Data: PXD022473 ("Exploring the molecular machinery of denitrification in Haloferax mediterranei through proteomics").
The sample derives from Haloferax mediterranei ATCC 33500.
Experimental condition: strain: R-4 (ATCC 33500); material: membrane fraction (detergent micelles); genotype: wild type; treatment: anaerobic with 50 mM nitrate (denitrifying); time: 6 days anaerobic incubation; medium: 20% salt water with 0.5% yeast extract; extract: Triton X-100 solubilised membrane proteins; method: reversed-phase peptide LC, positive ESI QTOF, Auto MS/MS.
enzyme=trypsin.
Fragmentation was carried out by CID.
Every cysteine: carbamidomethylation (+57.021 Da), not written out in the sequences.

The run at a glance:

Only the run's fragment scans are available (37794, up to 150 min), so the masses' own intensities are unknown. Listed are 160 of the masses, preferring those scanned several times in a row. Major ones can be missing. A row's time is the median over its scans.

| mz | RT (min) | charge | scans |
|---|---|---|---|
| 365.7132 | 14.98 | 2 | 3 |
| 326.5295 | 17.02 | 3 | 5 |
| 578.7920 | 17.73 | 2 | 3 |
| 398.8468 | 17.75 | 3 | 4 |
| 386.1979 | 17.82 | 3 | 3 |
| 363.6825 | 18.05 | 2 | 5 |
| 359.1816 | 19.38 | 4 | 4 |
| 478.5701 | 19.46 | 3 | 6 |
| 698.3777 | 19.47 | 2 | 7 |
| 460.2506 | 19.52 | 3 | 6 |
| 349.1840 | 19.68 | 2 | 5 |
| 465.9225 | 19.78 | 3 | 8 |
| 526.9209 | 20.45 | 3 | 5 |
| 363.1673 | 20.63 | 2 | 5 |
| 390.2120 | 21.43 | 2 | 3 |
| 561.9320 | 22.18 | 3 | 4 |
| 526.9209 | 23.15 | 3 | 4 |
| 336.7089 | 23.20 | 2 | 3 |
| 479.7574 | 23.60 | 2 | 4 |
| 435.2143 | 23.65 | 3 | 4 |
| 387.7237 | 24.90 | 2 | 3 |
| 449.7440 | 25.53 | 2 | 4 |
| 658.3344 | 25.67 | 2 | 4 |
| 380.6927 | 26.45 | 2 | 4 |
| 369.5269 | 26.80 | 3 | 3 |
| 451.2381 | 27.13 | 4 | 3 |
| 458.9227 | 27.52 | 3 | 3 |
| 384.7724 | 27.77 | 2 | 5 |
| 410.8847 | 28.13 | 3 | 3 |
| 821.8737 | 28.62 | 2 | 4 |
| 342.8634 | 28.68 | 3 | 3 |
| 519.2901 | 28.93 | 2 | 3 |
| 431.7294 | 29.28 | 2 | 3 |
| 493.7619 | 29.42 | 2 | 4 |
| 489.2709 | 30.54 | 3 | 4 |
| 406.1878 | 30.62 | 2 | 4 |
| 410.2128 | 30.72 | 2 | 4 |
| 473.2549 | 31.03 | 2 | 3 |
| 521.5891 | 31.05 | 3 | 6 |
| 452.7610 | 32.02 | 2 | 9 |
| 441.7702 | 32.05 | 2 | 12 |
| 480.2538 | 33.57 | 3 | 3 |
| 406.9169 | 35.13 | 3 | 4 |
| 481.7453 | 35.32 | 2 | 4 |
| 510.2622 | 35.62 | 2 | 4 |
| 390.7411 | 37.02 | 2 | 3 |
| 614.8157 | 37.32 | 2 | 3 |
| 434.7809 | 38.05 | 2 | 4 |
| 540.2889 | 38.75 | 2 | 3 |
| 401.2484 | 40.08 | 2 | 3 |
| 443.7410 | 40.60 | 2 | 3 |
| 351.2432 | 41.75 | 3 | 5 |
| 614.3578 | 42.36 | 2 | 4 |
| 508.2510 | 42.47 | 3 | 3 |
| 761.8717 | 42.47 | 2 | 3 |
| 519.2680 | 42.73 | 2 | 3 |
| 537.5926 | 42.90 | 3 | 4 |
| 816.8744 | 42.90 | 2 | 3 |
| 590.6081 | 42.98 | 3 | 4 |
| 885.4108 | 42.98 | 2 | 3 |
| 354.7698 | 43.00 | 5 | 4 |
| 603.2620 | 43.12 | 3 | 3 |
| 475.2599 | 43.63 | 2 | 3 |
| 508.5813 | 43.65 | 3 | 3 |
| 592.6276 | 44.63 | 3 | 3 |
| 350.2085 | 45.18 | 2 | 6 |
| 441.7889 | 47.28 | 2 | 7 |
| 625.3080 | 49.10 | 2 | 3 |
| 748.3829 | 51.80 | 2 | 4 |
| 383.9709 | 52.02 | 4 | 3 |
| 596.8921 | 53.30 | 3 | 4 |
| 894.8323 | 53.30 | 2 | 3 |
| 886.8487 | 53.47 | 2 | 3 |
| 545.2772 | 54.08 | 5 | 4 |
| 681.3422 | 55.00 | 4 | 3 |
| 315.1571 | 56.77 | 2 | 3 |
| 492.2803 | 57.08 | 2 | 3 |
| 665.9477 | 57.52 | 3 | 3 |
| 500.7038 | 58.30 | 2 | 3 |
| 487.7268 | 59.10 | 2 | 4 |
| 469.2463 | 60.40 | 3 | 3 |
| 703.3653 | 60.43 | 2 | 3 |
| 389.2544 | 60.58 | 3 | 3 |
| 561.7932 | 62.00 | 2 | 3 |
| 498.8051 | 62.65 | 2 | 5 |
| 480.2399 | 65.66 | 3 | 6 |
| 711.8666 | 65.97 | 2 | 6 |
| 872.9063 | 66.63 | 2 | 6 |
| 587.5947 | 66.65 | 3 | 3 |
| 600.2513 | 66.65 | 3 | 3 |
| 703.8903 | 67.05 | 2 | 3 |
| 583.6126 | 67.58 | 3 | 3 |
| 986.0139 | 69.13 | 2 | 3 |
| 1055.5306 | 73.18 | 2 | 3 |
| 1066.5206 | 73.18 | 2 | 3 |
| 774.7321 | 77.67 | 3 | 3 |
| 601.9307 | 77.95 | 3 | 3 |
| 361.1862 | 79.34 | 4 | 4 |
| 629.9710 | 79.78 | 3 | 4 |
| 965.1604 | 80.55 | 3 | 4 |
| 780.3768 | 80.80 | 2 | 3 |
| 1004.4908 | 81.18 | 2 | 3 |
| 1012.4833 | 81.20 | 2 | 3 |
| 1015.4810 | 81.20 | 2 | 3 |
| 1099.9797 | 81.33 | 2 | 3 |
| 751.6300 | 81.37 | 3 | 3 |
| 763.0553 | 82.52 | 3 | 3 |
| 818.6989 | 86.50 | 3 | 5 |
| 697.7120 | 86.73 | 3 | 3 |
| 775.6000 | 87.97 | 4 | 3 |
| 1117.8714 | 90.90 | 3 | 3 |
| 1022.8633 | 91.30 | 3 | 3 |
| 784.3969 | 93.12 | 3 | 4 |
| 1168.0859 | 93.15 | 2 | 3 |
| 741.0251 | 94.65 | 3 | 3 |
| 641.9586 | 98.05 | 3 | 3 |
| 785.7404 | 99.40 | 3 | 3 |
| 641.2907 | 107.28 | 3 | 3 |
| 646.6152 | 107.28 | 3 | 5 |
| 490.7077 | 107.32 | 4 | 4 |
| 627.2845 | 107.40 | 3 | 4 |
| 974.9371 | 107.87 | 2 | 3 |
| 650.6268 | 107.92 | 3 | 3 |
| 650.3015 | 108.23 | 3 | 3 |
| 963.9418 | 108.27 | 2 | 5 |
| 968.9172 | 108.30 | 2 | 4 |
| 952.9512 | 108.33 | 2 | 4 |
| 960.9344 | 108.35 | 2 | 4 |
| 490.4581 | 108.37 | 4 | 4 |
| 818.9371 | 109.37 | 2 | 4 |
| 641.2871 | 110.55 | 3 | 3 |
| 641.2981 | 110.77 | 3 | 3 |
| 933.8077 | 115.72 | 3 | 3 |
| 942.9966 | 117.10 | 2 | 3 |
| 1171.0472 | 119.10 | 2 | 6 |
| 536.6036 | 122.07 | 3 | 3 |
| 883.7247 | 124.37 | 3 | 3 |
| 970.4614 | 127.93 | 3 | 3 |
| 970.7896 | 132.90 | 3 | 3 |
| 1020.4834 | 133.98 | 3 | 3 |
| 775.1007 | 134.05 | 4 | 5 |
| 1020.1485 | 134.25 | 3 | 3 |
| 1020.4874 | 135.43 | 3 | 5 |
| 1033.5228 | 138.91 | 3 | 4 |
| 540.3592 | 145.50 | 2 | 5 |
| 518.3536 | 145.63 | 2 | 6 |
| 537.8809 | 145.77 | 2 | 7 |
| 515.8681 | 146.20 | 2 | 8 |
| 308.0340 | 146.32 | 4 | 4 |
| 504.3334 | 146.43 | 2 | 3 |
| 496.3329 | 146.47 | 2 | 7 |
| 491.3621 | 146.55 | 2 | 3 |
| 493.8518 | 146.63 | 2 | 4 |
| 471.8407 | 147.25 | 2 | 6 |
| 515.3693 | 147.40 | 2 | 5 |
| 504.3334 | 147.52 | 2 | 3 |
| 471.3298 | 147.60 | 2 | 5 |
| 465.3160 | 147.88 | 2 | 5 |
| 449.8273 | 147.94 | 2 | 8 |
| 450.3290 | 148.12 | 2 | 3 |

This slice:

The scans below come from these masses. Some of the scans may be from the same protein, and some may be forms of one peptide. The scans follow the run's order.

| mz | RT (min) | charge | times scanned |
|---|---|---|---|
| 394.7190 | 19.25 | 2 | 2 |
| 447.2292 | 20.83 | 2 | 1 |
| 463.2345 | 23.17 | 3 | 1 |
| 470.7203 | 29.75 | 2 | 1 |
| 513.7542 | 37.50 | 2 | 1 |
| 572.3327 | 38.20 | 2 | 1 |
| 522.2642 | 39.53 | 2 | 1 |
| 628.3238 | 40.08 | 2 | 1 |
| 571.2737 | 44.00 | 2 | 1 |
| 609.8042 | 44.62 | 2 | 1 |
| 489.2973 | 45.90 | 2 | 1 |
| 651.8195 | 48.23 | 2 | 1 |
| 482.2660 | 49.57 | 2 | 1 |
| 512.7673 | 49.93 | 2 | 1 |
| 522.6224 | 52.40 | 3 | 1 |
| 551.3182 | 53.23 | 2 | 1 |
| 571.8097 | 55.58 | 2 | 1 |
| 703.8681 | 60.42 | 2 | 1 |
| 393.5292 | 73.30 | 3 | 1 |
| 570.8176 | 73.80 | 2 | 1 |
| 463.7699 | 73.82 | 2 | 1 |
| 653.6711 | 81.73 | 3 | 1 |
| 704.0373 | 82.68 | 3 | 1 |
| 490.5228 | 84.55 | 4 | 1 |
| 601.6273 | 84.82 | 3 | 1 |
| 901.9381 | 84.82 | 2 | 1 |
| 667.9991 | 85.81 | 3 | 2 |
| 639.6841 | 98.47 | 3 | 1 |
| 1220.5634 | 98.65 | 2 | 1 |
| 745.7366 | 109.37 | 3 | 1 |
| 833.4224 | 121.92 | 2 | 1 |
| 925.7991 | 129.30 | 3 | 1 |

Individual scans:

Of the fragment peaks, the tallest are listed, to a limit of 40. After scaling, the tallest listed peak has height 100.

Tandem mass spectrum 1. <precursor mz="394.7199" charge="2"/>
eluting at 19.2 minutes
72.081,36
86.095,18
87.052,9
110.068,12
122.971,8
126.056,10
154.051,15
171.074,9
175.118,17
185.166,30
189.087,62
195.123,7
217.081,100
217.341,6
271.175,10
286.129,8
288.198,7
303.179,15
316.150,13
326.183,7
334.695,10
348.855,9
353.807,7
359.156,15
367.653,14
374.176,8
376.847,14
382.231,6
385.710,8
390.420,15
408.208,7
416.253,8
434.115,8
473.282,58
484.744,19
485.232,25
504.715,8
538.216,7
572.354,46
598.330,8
Top candidate: SEVGGALR [0.95]
Source protein: UPF0212 protein HFX_1622 (HFX_1622, I3R518)
Ion assignments: {"175.118": "y1", "288.198": "y2", "473.282": "y5", "572.354": "y6", "217.081": "b2", "316.150": "b3", "271.175": "y2-NH3", "189.087": "a2", "385.710": "precursor-H2O^2+", "72.081": "imm V", "86.095": "imm L/I"}

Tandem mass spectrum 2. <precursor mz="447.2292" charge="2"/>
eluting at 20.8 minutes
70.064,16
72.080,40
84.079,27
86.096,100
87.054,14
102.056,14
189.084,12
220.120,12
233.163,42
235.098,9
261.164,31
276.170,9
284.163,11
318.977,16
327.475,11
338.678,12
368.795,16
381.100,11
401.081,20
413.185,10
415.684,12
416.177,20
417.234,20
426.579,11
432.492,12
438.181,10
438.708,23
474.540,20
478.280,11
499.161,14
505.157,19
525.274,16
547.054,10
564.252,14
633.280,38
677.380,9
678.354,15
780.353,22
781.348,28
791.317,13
Top candidate: IFNADGEK [0.75]; or other [0.25]
Source protein: UPF0212 protein HFX_1622 (HFX_1622, I3R518), if the peptide is right
Ion assignments: {"633.280": "y6", "780.353": "y7", "261.164": "b2", "233.163": "a2", "438.708": "precursor-NH3^2+", "86.096": "imm L/I", "102.056": "imm E"}

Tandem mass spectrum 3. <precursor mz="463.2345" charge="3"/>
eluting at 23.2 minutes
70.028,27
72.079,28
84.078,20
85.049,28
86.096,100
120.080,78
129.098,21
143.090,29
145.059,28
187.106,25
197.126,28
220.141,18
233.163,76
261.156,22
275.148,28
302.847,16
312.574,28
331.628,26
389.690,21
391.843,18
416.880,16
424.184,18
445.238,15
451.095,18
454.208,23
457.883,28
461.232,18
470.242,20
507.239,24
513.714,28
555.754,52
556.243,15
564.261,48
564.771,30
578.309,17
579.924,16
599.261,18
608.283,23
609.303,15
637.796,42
Top candidate: IFNADGEK[+43.0058]HASR [0.30]; or other [0.70]
Source protein: UPF0212 protein HFX_1622 (HFX_1622, I3R518), if the peptide is right
Ion assignments: {"470.242": "y4", "507.239": "y9^2+", "564.261": "y10^2+", "637.796": "y11^2+", "261.156": "b2", "555.754": "y10-NH3^2+", "233.163": "a2", "86.096": "imm L/I", "120.080": "imm F"}

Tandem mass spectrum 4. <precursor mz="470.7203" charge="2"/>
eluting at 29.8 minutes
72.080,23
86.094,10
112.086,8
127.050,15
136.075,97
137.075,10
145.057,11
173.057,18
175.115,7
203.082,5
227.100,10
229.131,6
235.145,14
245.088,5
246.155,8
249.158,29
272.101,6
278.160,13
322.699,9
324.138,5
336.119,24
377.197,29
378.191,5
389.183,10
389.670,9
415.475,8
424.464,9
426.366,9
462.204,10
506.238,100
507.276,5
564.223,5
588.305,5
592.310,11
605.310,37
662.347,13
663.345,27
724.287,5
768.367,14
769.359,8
Top candidate: GDYVEMAR [0.90]
Source protein: Uncharacterized protein (HFX_5090, I3R9L5)
Ion assignments: {"246.155": "y2", "377.197": "y3", "506.238": "y4", "605.310": "y5", "768.367": "y6", "173.057": "b2", "336.119": "b3", "564.223": "b5", "229.131": "y2-NH3", "462.204": "precursor-NH3^2+", "72.080": "imm V", "112.086": "imm R-NH3", "136.075": "imm Y"}

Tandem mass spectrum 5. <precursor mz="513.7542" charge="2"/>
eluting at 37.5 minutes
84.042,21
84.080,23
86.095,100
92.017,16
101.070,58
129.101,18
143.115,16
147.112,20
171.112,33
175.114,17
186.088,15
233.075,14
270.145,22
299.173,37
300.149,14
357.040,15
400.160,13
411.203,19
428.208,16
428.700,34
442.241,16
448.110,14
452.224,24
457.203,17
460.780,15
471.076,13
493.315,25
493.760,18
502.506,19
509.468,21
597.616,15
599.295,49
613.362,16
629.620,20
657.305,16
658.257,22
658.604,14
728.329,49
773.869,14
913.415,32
Top candidate: LGQEFGGYR [0.99]
Source protein: Fumarate hydratase class II (fumC, M0IS94)
Ion assignments: {"452.224": "y4", "599.295": "y5", "300.149": "y5^2+", "728.329": "y6", "428.700": "y7^2+", "913.415": "y8", "457.203": "y8^2+", "171.112": "b2", "299.173": "b3", "428.208": "b4", "186.088": "internal GQ", "86.095": "imm L/I", "101.070": "imm Q"}

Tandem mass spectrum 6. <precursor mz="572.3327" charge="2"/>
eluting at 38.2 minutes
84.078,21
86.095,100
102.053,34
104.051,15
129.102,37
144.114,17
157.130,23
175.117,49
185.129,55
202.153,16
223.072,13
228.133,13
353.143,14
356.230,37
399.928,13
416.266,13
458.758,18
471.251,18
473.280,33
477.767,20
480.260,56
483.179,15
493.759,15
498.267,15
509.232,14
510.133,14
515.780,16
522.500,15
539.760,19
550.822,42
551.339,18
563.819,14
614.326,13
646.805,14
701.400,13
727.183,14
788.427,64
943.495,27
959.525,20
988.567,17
Top candidate: IAK[+43.0058]SEVGGALR [0.90]
Source protein: UPF0212 protein HFX_1622 (HFX_1622, I3R518)
Ion assignments: {"175.117": "y1", "416.266": "y4", "473.280": "y5", "701.400": "y7", "788.427": "y8", "959.525": "y9", "480.260": "y9^2+", "515.780": "y10^2+", "185.129": "b2", "356.230": "b3", "563.819": "precursor-NH3^2+", "86.095": "imm L/I"}

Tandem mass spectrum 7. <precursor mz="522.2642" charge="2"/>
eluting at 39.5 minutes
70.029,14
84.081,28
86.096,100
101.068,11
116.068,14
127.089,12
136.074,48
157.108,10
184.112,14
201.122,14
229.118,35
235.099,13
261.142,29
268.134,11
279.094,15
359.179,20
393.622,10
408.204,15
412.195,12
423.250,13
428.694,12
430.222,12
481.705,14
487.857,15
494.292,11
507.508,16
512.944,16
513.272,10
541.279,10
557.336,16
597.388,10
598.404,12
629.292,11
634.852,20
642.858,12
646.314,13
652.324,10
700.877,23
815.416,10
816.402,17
Top candidate: LDYGSVAYR [0.60]; or other [0.40]
Source protein: Iron transporter (HFX_5040, I3R9G7), if the peptide is right
Ion assignments: {"815.416": "y7", "408.204": "y7^2+", "229.118": "b2", "157.108": "y1-H2O", "201.122": "a2", "86.096": "imm L/I", "136.074": "imm Y"}

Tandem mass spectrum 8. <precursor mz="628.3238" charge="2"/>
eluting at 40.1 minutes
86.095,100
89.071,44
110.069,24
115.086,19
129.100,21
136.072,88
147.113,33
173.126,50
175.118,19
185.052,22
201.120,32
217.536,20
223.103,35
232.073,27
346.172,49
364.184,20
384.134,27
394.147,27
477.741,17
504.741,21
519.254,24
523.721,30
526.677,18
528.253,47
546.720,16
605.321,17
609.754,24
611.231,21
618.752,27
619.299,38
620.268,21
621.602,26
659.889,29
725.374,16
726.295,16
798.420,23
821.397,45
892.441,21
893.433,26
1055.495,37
Top candidate: LSYATDTESLR [0.90]
Source protein: Aminotransferase (avtA, I3R555)
Ion assignments: {"175.118": "y1", "605.321": "y5", "821.397": "y7", "892.441": "y8", "1055.495": "y9", "528.253": "y9^2+", "201.120": "b2", "364.184": "b3", "346.172": "b3-H2O", "173.126": "a2", "619.299": "precursor-H2O^2+", "86.095": "imm L/I"}

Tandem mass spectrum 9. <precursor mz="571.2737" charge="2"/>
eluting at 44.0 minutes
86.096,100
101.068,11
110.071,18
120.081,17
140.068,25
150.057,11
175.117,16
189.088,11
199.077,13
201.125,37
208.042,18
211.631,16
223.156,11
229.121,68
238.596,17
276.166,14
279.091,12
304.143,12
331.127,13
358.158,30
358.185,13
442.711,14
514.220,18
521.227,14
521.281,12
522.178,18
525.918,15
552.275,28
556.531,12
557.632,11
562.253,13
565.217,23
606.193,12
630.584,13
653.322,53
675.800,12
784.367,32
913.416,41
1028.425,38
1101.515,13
Top candidate: IDEMTETFR [0.90]
Source protein: Aminotransferase (avtA, I3R555)
Ion assignments: {"175.117": "y1", "552.275": "y4", "653.322": "y5", "784.367": "y6", "913.416": "y7", "1028.425": "y8", "229.121": "b2", "358.158": "b3", "201.125": "a2", "562.253": "precursor-H2O^2+", "86.096": "imm L/I", "120.081": "imm F"}

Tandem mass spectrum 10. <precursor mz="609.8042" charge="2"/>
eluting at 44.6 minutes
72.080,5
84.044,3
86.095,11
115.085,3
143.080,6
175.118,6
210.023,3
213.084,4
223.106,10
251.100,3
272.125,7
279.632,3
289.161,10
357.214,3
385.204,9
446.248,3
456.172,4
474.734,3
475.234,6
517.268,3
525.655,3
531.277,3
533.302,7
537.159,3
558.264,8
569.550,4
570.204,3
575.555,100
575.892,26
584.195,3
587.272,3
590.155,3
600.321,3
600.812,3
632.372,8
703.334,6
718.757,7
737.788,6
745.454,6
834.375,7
Top candidate: AAELMGEGIGDR [0.90]
Source protein: Fumarate hydratase class II (fumC, M0IS94)
Ion assignments: {"175.118": "y1", "517.268": "y5", "703.334": "y7", "834.375": "y8", "143.080": "b2", "272.125": "b3", "385.204": "b4", "115.085": "a2", "357.214": "a4", "84.044": "imm E-H2O", "86.095": "imm L/I"}

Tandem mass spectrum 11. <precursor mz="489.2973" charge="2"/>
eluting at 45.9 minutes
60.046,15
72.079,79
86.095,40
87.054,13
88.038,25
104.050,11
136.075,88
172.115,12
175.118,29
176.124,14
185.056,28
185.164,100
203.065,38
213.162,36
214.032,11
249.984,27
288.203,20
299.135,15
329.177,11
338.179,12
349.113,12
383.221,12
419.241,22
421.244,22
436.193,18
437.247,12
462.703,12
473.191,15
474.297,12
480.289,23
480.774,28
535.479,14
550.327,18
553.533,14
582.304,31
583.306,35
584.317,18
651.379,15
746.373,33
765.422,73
Top candidate: VLNTIVYR [0.99]
Source protein: Iron transporter (HFX_5040, I3R9G7)
Ion assignments: {"175.118": "y1", "338.179": "y2", "437.247": "y3", "550.327": "y4", "651.379": "y5", "765.422": "y6", "383.221": "y6^2+", "213.162": "b2", "419.241": "y3-H2O", "185.164": "a2", "480.289": "precursor-H2O^2+", "480.774": "precursor-NH3^2+", "72.079": "imm V", "86.095": "imm L/I", "87.054": "imm N", "136.075": "imm Y"}

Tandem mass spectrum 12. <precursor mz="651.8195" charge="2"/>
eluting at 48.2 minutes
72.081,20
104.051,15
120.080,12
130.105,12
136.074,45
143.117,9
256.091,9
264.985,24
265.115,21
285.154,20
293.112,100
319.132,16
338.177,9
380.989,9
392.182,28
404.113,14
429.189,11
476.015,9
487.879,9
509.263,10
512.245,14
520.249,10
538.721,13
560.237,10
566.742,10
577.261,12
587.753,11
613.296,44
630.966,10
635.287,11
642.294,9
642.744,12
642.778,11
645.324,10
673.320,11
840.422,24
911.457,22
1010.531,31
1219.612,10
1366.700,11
Top candidate: YEVANITSYSR [0.99]
Source protein: Uncharacterized protein (HFX_5090, I3R9L5)
Ion assignments: {"512.245": "y4", "613.296": "y5", "840.422": "y7", "911.457": "y8", "1010.531": "y9", "293.112": "b2", "392.182": "b3", "577.261": "b5", "560.237": "b5-NH3", "673.320": "b6-NH3", "265.115": "a2", "285.154": "internal VAN", "72.081": "imm V", "136.074": "imm Y"}

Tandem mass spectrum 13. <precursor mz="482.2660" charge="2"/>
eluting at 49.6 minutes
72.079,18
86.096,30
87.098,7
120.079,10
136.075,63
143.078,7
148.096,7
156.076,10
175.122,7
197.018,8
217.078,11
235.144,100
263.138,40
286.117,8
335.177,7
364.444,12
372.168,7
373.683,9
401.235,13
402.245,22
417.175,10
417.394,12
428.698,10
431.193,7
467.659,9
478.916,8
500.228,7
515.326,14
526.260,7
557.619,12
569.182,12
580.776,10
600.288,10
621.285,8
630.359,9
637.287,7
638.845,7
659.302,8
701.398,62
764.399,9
Top candidate: YVADLLNR [0.99]
Source protein: Iron transporter (HFX_5040, I3R9G7)
Ion assignments: {"175.122": "y1", "402.245": "y3", "515.326": "y4", "630.359": "y5", "701.398": "y6", "263.138": "b2", "431.193": "b4-H2O", "235.144": "a2", "72.079": "imm V", "86.096": "imm L/I", "136.075": "imm Y", "87.098": "imm L/I isotope"}

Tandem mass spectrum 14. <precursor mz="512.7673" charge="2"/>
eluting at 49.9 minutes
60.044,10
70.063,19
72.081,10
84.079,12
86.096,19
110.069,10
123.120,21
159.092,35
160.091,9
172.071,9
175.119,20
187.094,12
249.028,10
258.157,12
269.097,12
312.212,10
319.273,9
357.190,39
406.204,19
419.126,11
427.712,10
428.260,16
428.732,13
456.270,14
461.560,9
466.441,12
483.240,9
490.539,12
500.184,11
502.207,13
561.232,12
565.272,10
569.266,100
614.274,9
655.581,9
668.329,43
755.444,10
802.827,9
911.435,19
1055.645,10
Top candidate: LGWVYGSSR [0.99]
Source protein: Aminotransferase (avtA, I3R555)
Ion assignments: {"175.119": "y1", "406.204": "y4", "569.266": "y5", "668.329": "y6", "427.712": "y7^2+", "911.435": "y8", "357.190": "b3", "60.044": "imm S", "72.081": "imm V", "86.096": "imm L/I", "159.092": "imm W"}

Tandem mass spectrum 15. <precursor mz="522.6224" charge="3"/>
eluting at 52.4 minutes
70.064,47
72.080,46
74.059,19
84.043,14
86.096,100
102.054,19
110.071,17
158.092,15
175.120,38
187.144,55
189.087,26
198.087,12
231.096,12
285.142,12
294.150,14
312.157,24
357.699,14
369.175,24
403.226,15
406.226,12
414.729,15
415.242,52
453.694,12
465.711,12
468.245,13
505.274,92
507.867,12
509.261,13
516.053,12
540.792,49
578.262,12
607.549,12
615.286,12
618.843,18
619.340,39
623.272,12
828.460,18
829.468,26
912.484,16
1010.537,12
Top candidate: ESLGVAPETASHLVR [0.90]
Source protein: Iron transporter (HFX_5040, I3R9G7)
Ion assignments: {"175.120": "y1", "912.484": "y8", "505.274": "y9^2+", "540.792": "y10^2+", "618.843": "y12^2+", "158.092": "y1-NH3", "312.157": "b3-H2O", "369.175": "b4-H2O", "468.245": "b5-H2O", "102.054": "a1", "189.087": "a2", "231.096": "internal ET", "70.064": "imm P", "72.080": "imm V", "74.059": "imm T", "84.043": "imm E-H2O", "86.096": "imm L/I", "110.071": "imm H"}

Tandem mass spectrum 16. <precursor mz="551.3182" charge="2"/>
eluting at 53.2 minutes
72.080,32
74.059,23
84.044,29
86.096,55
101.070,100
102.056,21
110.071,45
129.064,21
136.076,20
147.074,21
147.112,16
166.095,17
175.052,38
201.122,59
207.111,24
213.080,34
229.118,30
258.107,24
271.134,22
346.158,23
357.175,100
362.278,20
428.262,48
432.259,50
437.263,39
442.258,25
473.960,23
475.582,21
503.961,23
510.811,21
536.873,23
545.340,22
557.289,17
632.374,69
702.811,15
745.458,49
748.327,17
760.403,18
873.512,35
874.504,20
Top candidate: VEQISISGIR [0.99]
Source protein: Aminotransferase (avtA, I3R555)
Ion assignments: {"432.259": "y4", "545.340": "y5", "632.374": "y6", "745.458": "y7", "873.512": "y8", "437.263": "y8^2+", "229.118": "b2", "357.175": "b3", "557.289": "b5", "428.262": "y8-H2O^2+", "201.122": "a2", "258.107": "internal EQ", "72.080": "imm V", "84.044": "imm E-H2O", "86.096": "imm L/I", "101.070": "imm Q", "102.056": "imm E"}

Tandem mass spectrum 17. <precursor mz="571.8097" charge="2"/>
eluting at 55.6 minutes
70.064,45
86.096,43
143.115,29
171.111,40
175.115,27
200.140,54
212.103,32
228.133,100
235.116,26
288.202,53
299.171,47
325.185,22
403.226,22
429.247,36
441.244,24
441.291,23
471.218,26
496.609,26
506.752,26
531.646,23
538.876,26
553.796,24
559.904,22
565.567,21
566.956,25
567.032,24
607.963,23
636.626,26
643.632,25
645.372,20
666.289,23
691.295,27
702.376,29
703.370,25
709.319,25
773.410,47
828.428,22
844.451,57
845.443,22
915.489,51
Top candidate: NLAAAGELDLR [0.99]
Source protein: Amidohydrolase (HFX_2608, I3R7S6)
Ion assignments: {"288.202": "y2", "403.226": "y3", "702.376": "y6", "773.410": "y7", "844.451": "y8", "915.489": "y9", "228.133": "b2", "299.171": "b3", "441.244": "b5", "200.140": "a2", "86.096": "imm L/I"}

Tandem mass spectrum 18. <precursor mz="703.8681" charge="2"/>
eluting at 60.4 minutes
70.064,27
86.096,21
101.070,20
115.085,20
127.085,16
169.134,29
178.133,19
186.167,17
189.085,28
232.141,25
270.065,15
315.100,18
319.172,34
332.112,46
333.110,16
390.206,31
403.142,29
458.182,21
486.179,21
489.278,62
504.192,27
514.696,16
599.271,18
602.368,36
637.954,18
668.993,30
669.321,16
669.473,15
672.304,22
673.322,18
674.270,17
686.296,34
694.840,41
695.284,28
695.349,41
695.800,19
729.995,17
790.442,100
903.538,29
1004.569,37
Top candidate: DTDATLSTLVASGR [0.90]
Source protein: Uncharacterized protein (HFX_5090, I3R9L5)
Ion assignments: {"232.141": "y2", "319.172": "y3", "390.206": "y4", "489.278": "y5", "602.368": "y6", "790.442": "y8", "903.538": "y9", "1004.569": "y10", "332.112": "b3", "403.142": "b4", "504.192": "b5", "486.179": "b5-H2O", "599.271": "b6-H2O", "686.296": "b7-H2O", "189.085": "a2", "695.349": "precursor-NH3^2+", "86.096": "imm L/I"}

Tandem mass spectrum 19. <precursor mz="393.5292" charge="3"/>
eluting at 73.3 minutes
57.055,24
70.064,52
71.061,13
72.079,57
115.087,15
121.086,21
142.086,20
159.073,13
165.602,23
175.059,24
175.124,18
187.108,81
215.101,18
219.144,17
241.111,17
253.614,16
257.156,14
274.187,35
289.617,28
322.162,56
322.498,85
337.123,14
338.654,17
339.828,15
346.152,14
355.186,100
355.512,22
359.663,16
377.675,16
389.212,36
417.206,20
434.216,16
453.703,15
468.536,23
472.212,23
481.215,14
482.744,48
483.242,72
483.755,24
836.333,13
Top candidate: DVPLDVIDVR + a calcium ion in place of two protons (+37.947 Da) (site open) [0.90]
Source protein: UPF0212 protein HFX_1622 (HFX_1622, I3R518)
Ion assignments: {"274.187": "y2", "389.212": "y3", "377.675": "y6^2+", "434.216": "y7^2+", "482.744": "y8^2+", "322.162": "y8^3+", "355.186": "y9^3+", "215.101": "b2", "257.156": "y2-NH3", "187.108": "a2", "70.064": "imm P", "72.079": "imm V"}

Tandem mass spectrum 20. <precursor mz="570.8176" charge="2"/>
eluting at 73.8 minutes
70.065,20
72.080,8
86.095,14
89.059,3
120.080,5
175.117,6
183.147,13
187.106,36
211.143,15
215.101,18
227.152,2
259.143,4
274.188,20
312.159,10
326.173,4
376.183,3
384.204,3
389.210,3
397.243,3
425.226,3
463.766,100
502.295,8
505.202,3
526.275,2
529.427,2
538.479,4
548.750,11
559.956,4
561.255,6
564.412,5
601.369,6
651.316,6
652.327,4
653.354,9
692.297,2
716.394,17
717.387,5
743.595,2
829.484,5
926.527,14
Against scan 19, the neutral mass is about 37.95 Da lighter. Shared peaks include that scan's b2, y2 and y3. Moved by the same mass, divided by the ion's charge: that scan's y8^2+ to 463.766.
Top candidate: DVPLDVIDVR [0.99]
Source protein: UPF0212 protein HFX_1622 (HFX_1622, I3R518)
Ion assignments: {"175.117": "y1", "274.188": "y2", "389.210": "y3", "502.295": "y4", "601.369": "y5", "716.394": "y6", "829.484": "y7", "926.527": "y8", "463.766": "y8^2+", "215.101": "b2", "312.159": "b3", "187.106": "a2", "183.147": "internal PL-CO", "211.143": "internal PL", "70.065": "imm P", "72.080": "imm V", "86.095": "imm L/I"}

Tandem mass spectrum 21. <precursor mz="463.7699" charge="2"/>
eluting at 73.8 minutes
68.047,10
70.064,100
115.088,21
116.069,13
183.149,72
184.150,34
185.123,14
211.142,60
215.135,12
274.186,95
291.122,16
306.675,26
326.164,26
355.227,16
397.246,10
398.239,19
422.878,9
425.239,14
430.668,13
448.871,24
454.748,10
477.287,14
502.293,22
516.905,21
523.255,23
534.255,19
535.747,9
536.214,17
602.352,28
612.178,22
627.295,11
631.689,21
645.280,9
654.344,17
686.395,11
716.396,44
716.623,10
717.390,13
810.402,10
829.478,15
Against scan 20, the neutral mass is about 214.10 Da lighter. Shared peaks include scan 20's y2, y4, y6 and y7.
Top candidate: PLDVIDVR [0.95]
Source protein: UPF0212 protein HFX_1622 (HFX_1622, I3R518)
Ion assignments: {"274.186": "y2", "502.293": "y4", "716.396": "y6", "829.478": "y7", "211.142": "b2", "425.239": "b4", "183.149": "a2", "397.246": "a4", "70.064": "imm P"}

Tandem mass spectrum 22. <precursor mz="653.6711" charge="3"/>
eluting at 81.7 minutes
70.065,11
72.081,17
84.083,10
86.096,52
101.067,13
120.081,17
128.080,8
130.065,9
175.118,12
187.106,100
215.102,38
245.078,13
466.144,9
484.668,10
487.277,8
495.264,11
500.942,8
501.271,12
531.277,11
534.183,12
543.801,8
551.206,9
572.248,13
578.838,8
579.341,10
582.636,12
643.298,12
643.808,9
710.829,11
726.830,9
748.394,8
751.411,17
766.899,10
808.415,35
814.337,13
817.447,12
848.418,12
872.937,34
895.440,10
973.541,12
Top candidate: DVEDIDDAIGVAVSEAGKR [0.90]
Source protein: UPF0212 protein HFX_1622 (HFX_1622, I3R518)
Ion assignments: {"175.118": "y1", "817.447": "y8", "973.541": "y10", "487.277": "y10^2+", "579.341": "y12^2+", "808.415": "y16^2+", "872.937": "y17^2+", "215.102": "b2", "572.248": "b5", "187.106": "a2", "245.078": "internal ED", "72.081": "imm V", "86.096": "imm L/I"}

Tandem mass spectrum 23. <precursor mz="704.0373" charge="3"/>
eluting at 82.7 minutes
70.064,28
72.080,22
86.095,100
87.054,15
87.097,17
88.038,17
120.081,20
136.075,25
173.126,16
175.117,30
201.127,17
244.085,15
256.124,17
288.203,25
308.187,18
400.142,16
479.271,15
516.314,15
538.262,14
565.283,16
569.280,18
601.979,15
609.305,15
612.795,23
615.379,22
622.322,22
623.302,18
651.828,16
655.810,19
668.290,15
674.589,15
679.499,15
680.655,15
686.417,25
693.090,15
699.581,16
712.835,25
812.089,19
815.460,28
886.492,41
Top candidate: SLVHADLSGADSAAEAVDLLR [0.90]
Source protein: Amidohydrolase (HFX_2608, I3R7S6)
Ion assignments: {"175.117": "y1", "288.203": "y2", "516.314": "y4", "615.379": "y5", "686.417": "y6", "815.460": "y7", "886.492": "y8", "479.271": "y9^2+", "612.795": "b13^2+", "712.835": "b15^2+", "173.126": "a2", "72.080": "imm V", "86.095": "imm L/I", "88.038": "imm D", "87.097": "imm L/I isotope"}

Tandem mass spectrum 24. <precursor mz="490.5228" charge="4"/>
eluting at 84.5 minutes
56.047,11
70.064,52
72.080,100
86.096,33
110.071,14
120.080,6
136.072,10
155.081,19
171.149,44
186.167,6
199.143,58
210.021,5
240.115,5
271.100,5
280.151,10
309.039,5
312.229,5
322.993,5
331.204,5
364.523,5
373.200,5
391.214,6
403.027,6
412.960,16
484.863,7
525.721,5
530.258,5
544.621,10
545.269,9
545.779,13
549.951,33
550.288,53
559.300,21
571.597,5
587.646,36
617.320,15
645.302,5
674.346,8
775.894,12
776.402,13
Top candidate: VVLPGFIDAHTHLPMVGR [0.90]
Source protein: Amidohydrolase (HFX_2608, I3R7S6)
Ion assignments: {"331.204": "y3", "559.300": "y5", "280.151": "y5^2+", "617.320": "y11^2+", "775.894": "y14^2+", "549.951": "y15^3+", "587.646": "y16^3+", "199.143": "b2", "312.229": "b3", "171.149": "a2", "155.081": "internal PG", "530.258": "internal PGFID", "70.064": "imm P", "72.080": "imm V", "86.096": "imm L/I", "110.071": "imm H", "120.080": "imm F", "550.288": "y15^3+ isotope", "776.402": "y14^2+ isotope"}

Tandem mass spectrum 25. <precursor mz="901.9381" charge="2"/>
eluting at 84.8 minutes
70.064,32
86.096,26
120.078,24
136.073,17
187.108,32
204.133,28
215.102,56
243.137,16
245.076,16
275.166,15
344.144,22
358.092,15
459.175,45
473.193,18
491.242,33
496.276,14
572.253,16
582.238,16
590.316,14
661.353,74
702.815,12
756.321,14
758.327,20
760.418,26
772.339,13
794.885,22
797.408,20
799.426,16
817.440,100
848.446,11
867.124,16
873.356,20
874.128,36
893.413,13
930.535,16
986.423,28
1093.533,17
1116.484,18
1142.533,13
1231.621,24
Against scan 22, the neutral mass is about 156.13 Da lighter. Recurring here: that scan's b2 and b5. Shifted by that mass, divided by the ion's charge: that scan's y17^2+ to 794.885 (y16^2+ here).
Top candidate: DVEDIDDAIGVAVSEAGK [0.99]
Source protein: UPF0212 protein HFX_1622 (HFX_1622, I3R518)
Ion assignments: {"204.133": "y2", "275.166": "y3", "491.242": "y5", "590.316": "y6", "661.353": "y7", "760.418": "y8", "817.440": "y9", "930.535": "y10", "1231.621": "y13", "794.885": "y16^2+", "215.102": "b2", "344.144": "b3", "459.175": "b4", "572.253": "b5", "873.356": "b8", "986.423": "b9", "1142.533": "b11", "799.426": "y9-H2O", "187.108": "a2", "893.413": "precursor-NH3^2+", "245.076": "internal ED", "86.096": "imm L/I"}

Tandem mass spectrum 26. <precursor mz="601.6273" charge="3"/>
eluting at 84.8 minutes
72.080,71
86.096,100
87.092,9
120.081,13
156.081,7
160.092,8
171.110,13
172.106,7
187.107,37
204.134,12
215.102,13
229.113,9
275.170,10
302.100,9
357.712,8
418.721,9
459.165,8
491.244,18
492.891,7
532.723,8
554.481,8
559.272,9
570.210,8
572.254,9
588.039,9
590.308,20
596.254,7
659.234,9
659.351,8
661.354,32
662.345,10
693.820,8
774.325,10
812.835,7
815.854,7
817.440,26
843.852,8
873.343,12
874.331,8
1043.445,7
The same neutral mass as scan 25, in a different charge state and at about the same time. Shared peaks include scan 25's b5, b8, y2, y3, y5, y6, y7 and y9.
Top candidate: DVEDIDDAIGVAVSEAGK [0.99]
Source protein: UPF0212 protein HFX_1622 (HFX_1622, I3R518)
Ion assignments: {"204.134": "y2", "275.170": "y3", "491.244": "y5", "590.308": "y6", "661.354": "y7", "817.440": "y9", "215.102": "b2", "459.165": "b4", "572.254": "b5", "873.343": "b8", "1043.445": "b10", "187.107": "a2", "302.100": "internal DDA", "72.080": "imm V", "86.096": "imm L/I"}

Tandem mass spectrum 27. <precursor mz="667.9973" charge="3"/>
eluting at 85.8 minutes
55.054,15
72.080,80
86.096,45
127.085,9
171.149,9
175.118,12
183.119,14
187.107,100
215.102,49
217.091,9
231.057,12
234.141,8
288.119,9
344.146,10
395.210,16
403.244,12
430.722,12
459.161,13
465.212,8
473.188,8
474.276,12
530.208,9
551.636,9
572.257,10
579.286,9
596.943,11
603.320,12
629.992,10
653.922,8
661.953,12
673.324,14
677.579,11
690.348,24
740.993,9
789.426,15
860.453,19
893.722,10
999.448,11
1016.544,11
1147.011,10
Compared with scan 22, the neutral mass is about 42.98 Da heavier. The peaks in common include that scan's b2, b5 and y1.
Top candidate: DVEDIDDAIGVAVSEAGK[+43.0058]R [0.85]; or other [0.15]
Source protein: UPF0212 protein HFX_1622 (HFX_1622, I3R518)
Ion assignments: {"175.118": "y1", "403.244": "y3", "474.276": "y4", "603.320": "y5", "690.348": "y6", "789.426": "y7", "395.210": "y7^2+", "860.453": "y8", "1016.544": "y10", "215.102": "b2", "344.146": "b3", "572.257": "b5", "673.324": "y6-NH3", "187.107": "a2", "288.119": "internal SEA", "473.188": "internal EDID", "72.080": "imm V", "86.096": "imm L/I"}

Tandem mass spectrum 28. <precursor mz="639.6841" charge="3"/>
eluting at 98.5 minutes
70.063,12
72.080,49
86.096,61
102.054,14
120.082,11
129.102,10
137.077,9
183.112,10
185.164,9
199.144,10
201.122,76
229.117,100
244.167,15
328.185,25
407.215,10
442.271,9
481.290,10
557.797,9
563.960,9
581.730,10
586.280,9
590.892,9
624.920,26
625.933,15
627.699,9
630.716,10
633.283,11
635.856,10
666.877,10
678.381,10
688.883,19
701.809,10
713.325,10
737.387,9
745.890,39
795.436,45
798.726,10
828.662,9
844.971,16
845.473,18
Top candidate: DLVVDGLEDIGLHVPTPK [0.90]
Source protein: Aminotransferase (avtA, I3R555)
Ion assignments: {"244.167": "y2", "442.271": "y4", "678.381": "y6", "481.290": "y9^2+", "745.890": "y14^2+", "795.436": "y15^2+", "844.971": "y16^2+", "229.117": "b2", "328.185": "b3", "129.102": "y1-H2O", "737.387": "y14-NH3^2+", "201.122": "a2", "199.144": "internal VV", "70.063": "imm P", "72.080": "imm V", "86.096": "imm L/I", "102.054": "imm E", "845.473": "y16^2+ isotope"}

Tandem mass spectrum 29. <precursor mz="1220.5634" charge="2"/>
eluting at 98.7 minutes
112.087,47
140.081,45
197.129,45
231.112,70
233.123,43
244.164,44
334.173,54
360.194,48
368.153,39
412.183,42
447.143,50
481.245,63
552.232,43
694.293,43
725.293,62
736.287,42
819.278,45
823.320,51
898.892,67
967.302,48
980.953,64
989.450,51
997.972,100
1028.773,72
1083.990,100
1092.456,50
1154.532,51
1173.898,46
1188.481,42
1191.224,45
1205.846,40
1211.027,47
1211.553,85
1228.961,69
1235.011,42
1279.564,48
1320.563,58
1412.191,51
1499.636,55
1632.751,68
Top candidate: YIGFYYPDPVYWQPNYEPK picked at isotope +1 [0.25]; or YIGFYYPDPVYWQPN[+0.9840]YEPK [0.05]; or other [0.70]
Deamidation and a 13C precursor both add about 1 Da.
Source protein: Uncharacterized protein (HFX_5090, I3R9L5), if the peptide is right
Ion assignments for the leading candidate: {"244.164": "y2", "1632.751": "y13", "334.173": "b3", "481.245": "b4", "1211.553": "precursor-NH3^2+"}

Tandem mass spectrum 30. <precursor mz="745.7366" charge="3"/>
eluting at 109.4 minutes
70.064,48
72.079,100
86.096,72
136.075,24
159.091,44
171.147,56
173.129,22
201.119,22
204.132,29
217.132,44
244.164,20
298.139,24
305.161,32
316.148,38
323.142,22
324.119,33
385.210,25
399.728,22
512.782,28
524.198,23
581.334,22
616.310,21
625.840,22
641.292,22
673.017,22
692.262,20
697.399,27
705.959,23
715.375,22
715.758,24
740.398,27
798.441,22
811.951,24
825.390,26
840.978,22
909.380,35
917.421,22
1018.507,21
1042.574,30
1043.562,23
Top candidate: SLDPEAPVIGVDPFTPPLWGK [0.70]; or other [0.30]
Source protein: Uncharacterized protein (HFX_5090, I3R9L5), if the peptide is right
Ion assignments: {"204.132": "y2", "697.399": "y6", "798.441": "y7", "399.728": "y7^2+", "1042.574": "y9", "811.951": "y15^2+", "201.119": "b2", "316.148": "b3", "512.782": "y9-H2O^2+", "298.139": "b3-H2O", "173.129": "a2", "70.064": "imm P", "72.079": "imm V", "86.096": "imm L/I", "159.091": "imm W"}

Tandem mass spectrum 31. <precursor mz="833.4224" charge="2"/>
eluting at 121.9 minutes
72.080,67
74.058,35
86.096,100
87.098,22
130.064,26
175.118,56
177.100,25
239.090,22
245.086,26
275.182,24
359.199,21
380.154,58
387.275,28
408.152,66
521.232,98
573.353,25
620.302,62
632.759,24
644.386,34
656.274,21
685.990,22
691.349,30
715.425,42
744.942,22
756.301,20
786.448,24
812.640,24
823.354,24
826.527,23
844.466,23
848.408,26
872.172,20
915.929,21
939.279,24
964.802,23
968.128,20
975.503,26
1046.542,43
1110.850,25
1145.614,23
Top candidate: [+43.0058]-SNYLVAMEAAWLVR [0.90]
Source protein: UPF0212 protein HFX_1622 (HFX_1622, I3R518)
Ion assignments: {"175.118": "y1", "387.275": "y3", "573.353": "y4", "644.386": "y5", "715.425": "y6", "844.466": "y7", "975.503": "y8", "1046.542": "y9", "1145.614": "y10", "245.086": "b2", "408.152": "b3", "521.232": "b4", "620.302": "b5", "691.349": "b6", "380.154": "a3", "72.080": "imm V", "86.096": "imm L/I"}

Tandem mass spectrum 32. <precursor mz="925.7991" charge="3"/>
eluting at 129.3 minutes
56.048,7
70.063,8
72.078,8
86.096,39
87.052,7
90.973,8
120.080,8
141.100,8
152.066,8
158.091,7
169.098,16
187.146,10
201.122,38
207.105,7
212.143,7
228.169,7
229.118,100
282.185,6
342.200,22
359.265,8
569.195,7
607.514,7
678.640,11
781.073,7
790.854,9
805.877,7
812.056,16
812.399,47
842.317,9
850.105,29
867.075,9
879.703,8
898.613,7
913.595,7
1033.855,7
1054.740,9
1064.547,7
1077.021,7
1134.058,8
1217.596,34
Top candidate: DLLPALETLAESLGDKEDEFDDIVK [0.60]; or other [0.40]
Source protein: Fumarate hydratase class II (fumC, M0IS94), if the peptide is right
Ion assignments: {"359.265": "y3", "1217.596": "y22^2+", "229.118": "b2", "342.200": "b3", "228.169": "y2-H2O", "201.122": "a2", "169.098": "internal PA", "70.063": "imm P", "86.096": "imm L/I", "120.080": "imm F"}

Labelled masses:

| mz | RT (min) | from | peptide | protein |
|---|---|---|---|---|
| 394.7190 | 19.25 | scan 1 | SEVGGALR | UPF0212 protein HFX_1622 (I3R518) |
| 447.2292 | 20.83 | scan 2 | IFNADGEK (uncertain) | UPF0212 protein HFX_1622 (I3R518), if the peptide is right |
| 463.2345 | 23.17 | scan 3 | IFNADGEK[+43.0058]HASR (only a guess) | UPF0212 protein HFX_1622 (I3R518), if the peptide is right |
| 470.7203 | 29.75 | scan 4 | GDYVEMAR | Uncharacterized protein (I3R9L5) |
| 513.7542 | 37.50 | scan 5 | LGQEFGGYR | fumC |
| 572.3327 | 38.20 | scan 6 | IAK[+43.0058]SEVGGALR | UPF0212 protein HFX_1622 (I3R518) |
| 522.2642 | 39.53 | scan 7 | LDYGSVAYR (uncertain) | Iron transporter (I3R9G7), if the peptide is right |
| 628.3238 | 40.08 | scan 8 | LSYATDTESLR | avtA |
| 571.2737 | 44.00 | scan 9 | IDEMTETFR | avtA |
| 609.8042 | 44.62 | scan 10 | AAELMGEGIGDR | fumC |
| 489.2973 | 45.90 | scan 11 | VLNTIVYR | Iron transporter (I3R9G7) |
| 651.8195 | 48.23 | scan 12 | YEVANITSYSR | Uncharacterized protein (I3R9L5) |
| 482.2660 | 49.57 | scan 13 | YVADLLNR | Iron transporter (I3R9G7) |
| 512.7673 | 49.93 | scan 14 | LGWVYGSSR | avtA |
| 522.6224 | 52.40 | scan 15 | ESLGVAPETASHLVR | Iron transporter (I3R9G7) |
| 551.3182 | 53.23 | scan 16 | VEQISISGIR | avtA |
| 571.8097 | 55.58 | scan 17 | NLAAAGELDLR | Amidohydrolase (I3R7S6) |
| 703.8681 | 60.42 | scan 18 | DTDATLSTLVASGR | Uncharacterized protein (I3R9L5) |
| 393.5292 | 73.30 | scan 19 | DVPLDVIDVR plus a calcium ion in place of two protons (+37.947 Da), site not determined | UPF0212 protein HFX_1622 (I3R518) |
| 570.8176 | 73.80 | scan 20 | DVPLDVIDVR | UPF0212 protein HFX_1622 (I3R518) |
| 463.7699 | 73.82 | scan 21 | PLDVIDVR | UPF0212 protein HFX_1622 (I3R518) |
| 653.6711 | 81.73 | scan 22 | DVEDIDDAIGVAVSEAGKR | UPF0212 protein HFX_1622 (I3R518) |
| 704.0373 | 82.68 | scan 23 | SLVHADLSGADSAAEAVDLLR | Amidohydrolase (I3R7S6) |
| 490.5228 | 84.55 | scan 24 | VVLPGFIDAHTHLPMVGR | Amidohydrolase (I3R7S6) |
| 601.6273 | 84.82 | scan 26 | DVEDIDDAIGVAVSEAGK | UPF0212 protein HFX_1622 (I3R518) |
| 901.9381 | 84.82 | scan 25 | DVEDIDDAIGVAVSEAGK | UPF0212 protein HFX_1622 (I3R518) |
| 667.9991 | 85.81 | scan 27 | DVEDIDDAIGVAVSEAGK[+43.0058]R | UPF0212 protein HFX_1622 (I3R518) |
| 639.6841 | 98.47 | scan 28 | DLVVDGLEDIGLHVPTPK | avtA |
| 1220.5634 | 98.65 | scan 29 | YIGFYYPDPVYWQPNYEPK picked at isotope +1 (only a guess) | Uncharacterized protein (I3R9L5), if the peptide is right |
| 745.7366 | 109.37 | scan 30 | SLDPEAPVIGVDPFTPPLWGK (uncertain) | Uncharacterized protein (I3R9L5), if the peptide is right |
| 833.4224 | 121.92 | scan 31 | [+43.0058]-SNYLVAMEAAWLVR | UPF0212 protein HFX_1622 (I3R518) |
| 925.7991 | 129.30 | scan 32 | DLLPALETLAESLGDKEDEFDDIVK (uncertain) | fumC, if the peptide is right |

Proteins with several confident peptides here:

- Scans 1, 6, 19, 20, 21, 22, 25, 26, 27 and 31: 7 peptides of UPF0212 protein HFX_1622 (HFX_1622, I3R518). These scans cover residues 2-34 and 91-111 of its 118 residues. Scans 2 and 3 may belong here too.
- Scans 4, 12 and 18: 3 peptides of Uncharacterized protein (HFX_5090, I3R9L5). These scans cover residues 61-68, 178-188 and 211-224 of its 252 residues. Scans 29 and 30 may belong here too.
- Scans 5 and 10: 2 peptides of Fumarate hydratase class II (fumC, M0IS94). These scans cover residues 128-139 and 210-218 of its 481 residues. Scan 32 may belong here too.
- Scans 8, 9, 14, 16 and 28: 5 peptides of Aminotransferase (avtA, I3R555). These scans cover residues 8-17, 237-245, 280-288, 292-309 and 349-359 of its 373 residues.
- Scans 11, 13 and 15: 3 peptides of Iron transporter (HFX_5040, I3R9G7). These scans cover residues 102-116, 296-303 and 513-520 of its 609 residues. Scan 7 may belong here too.
- Scans 17, 23 and 24: 3 peptides of Amidohydrolase (HFX_2608, I3R7S6). These scans cover residues 60-98 and 251-261 of its 537 residues.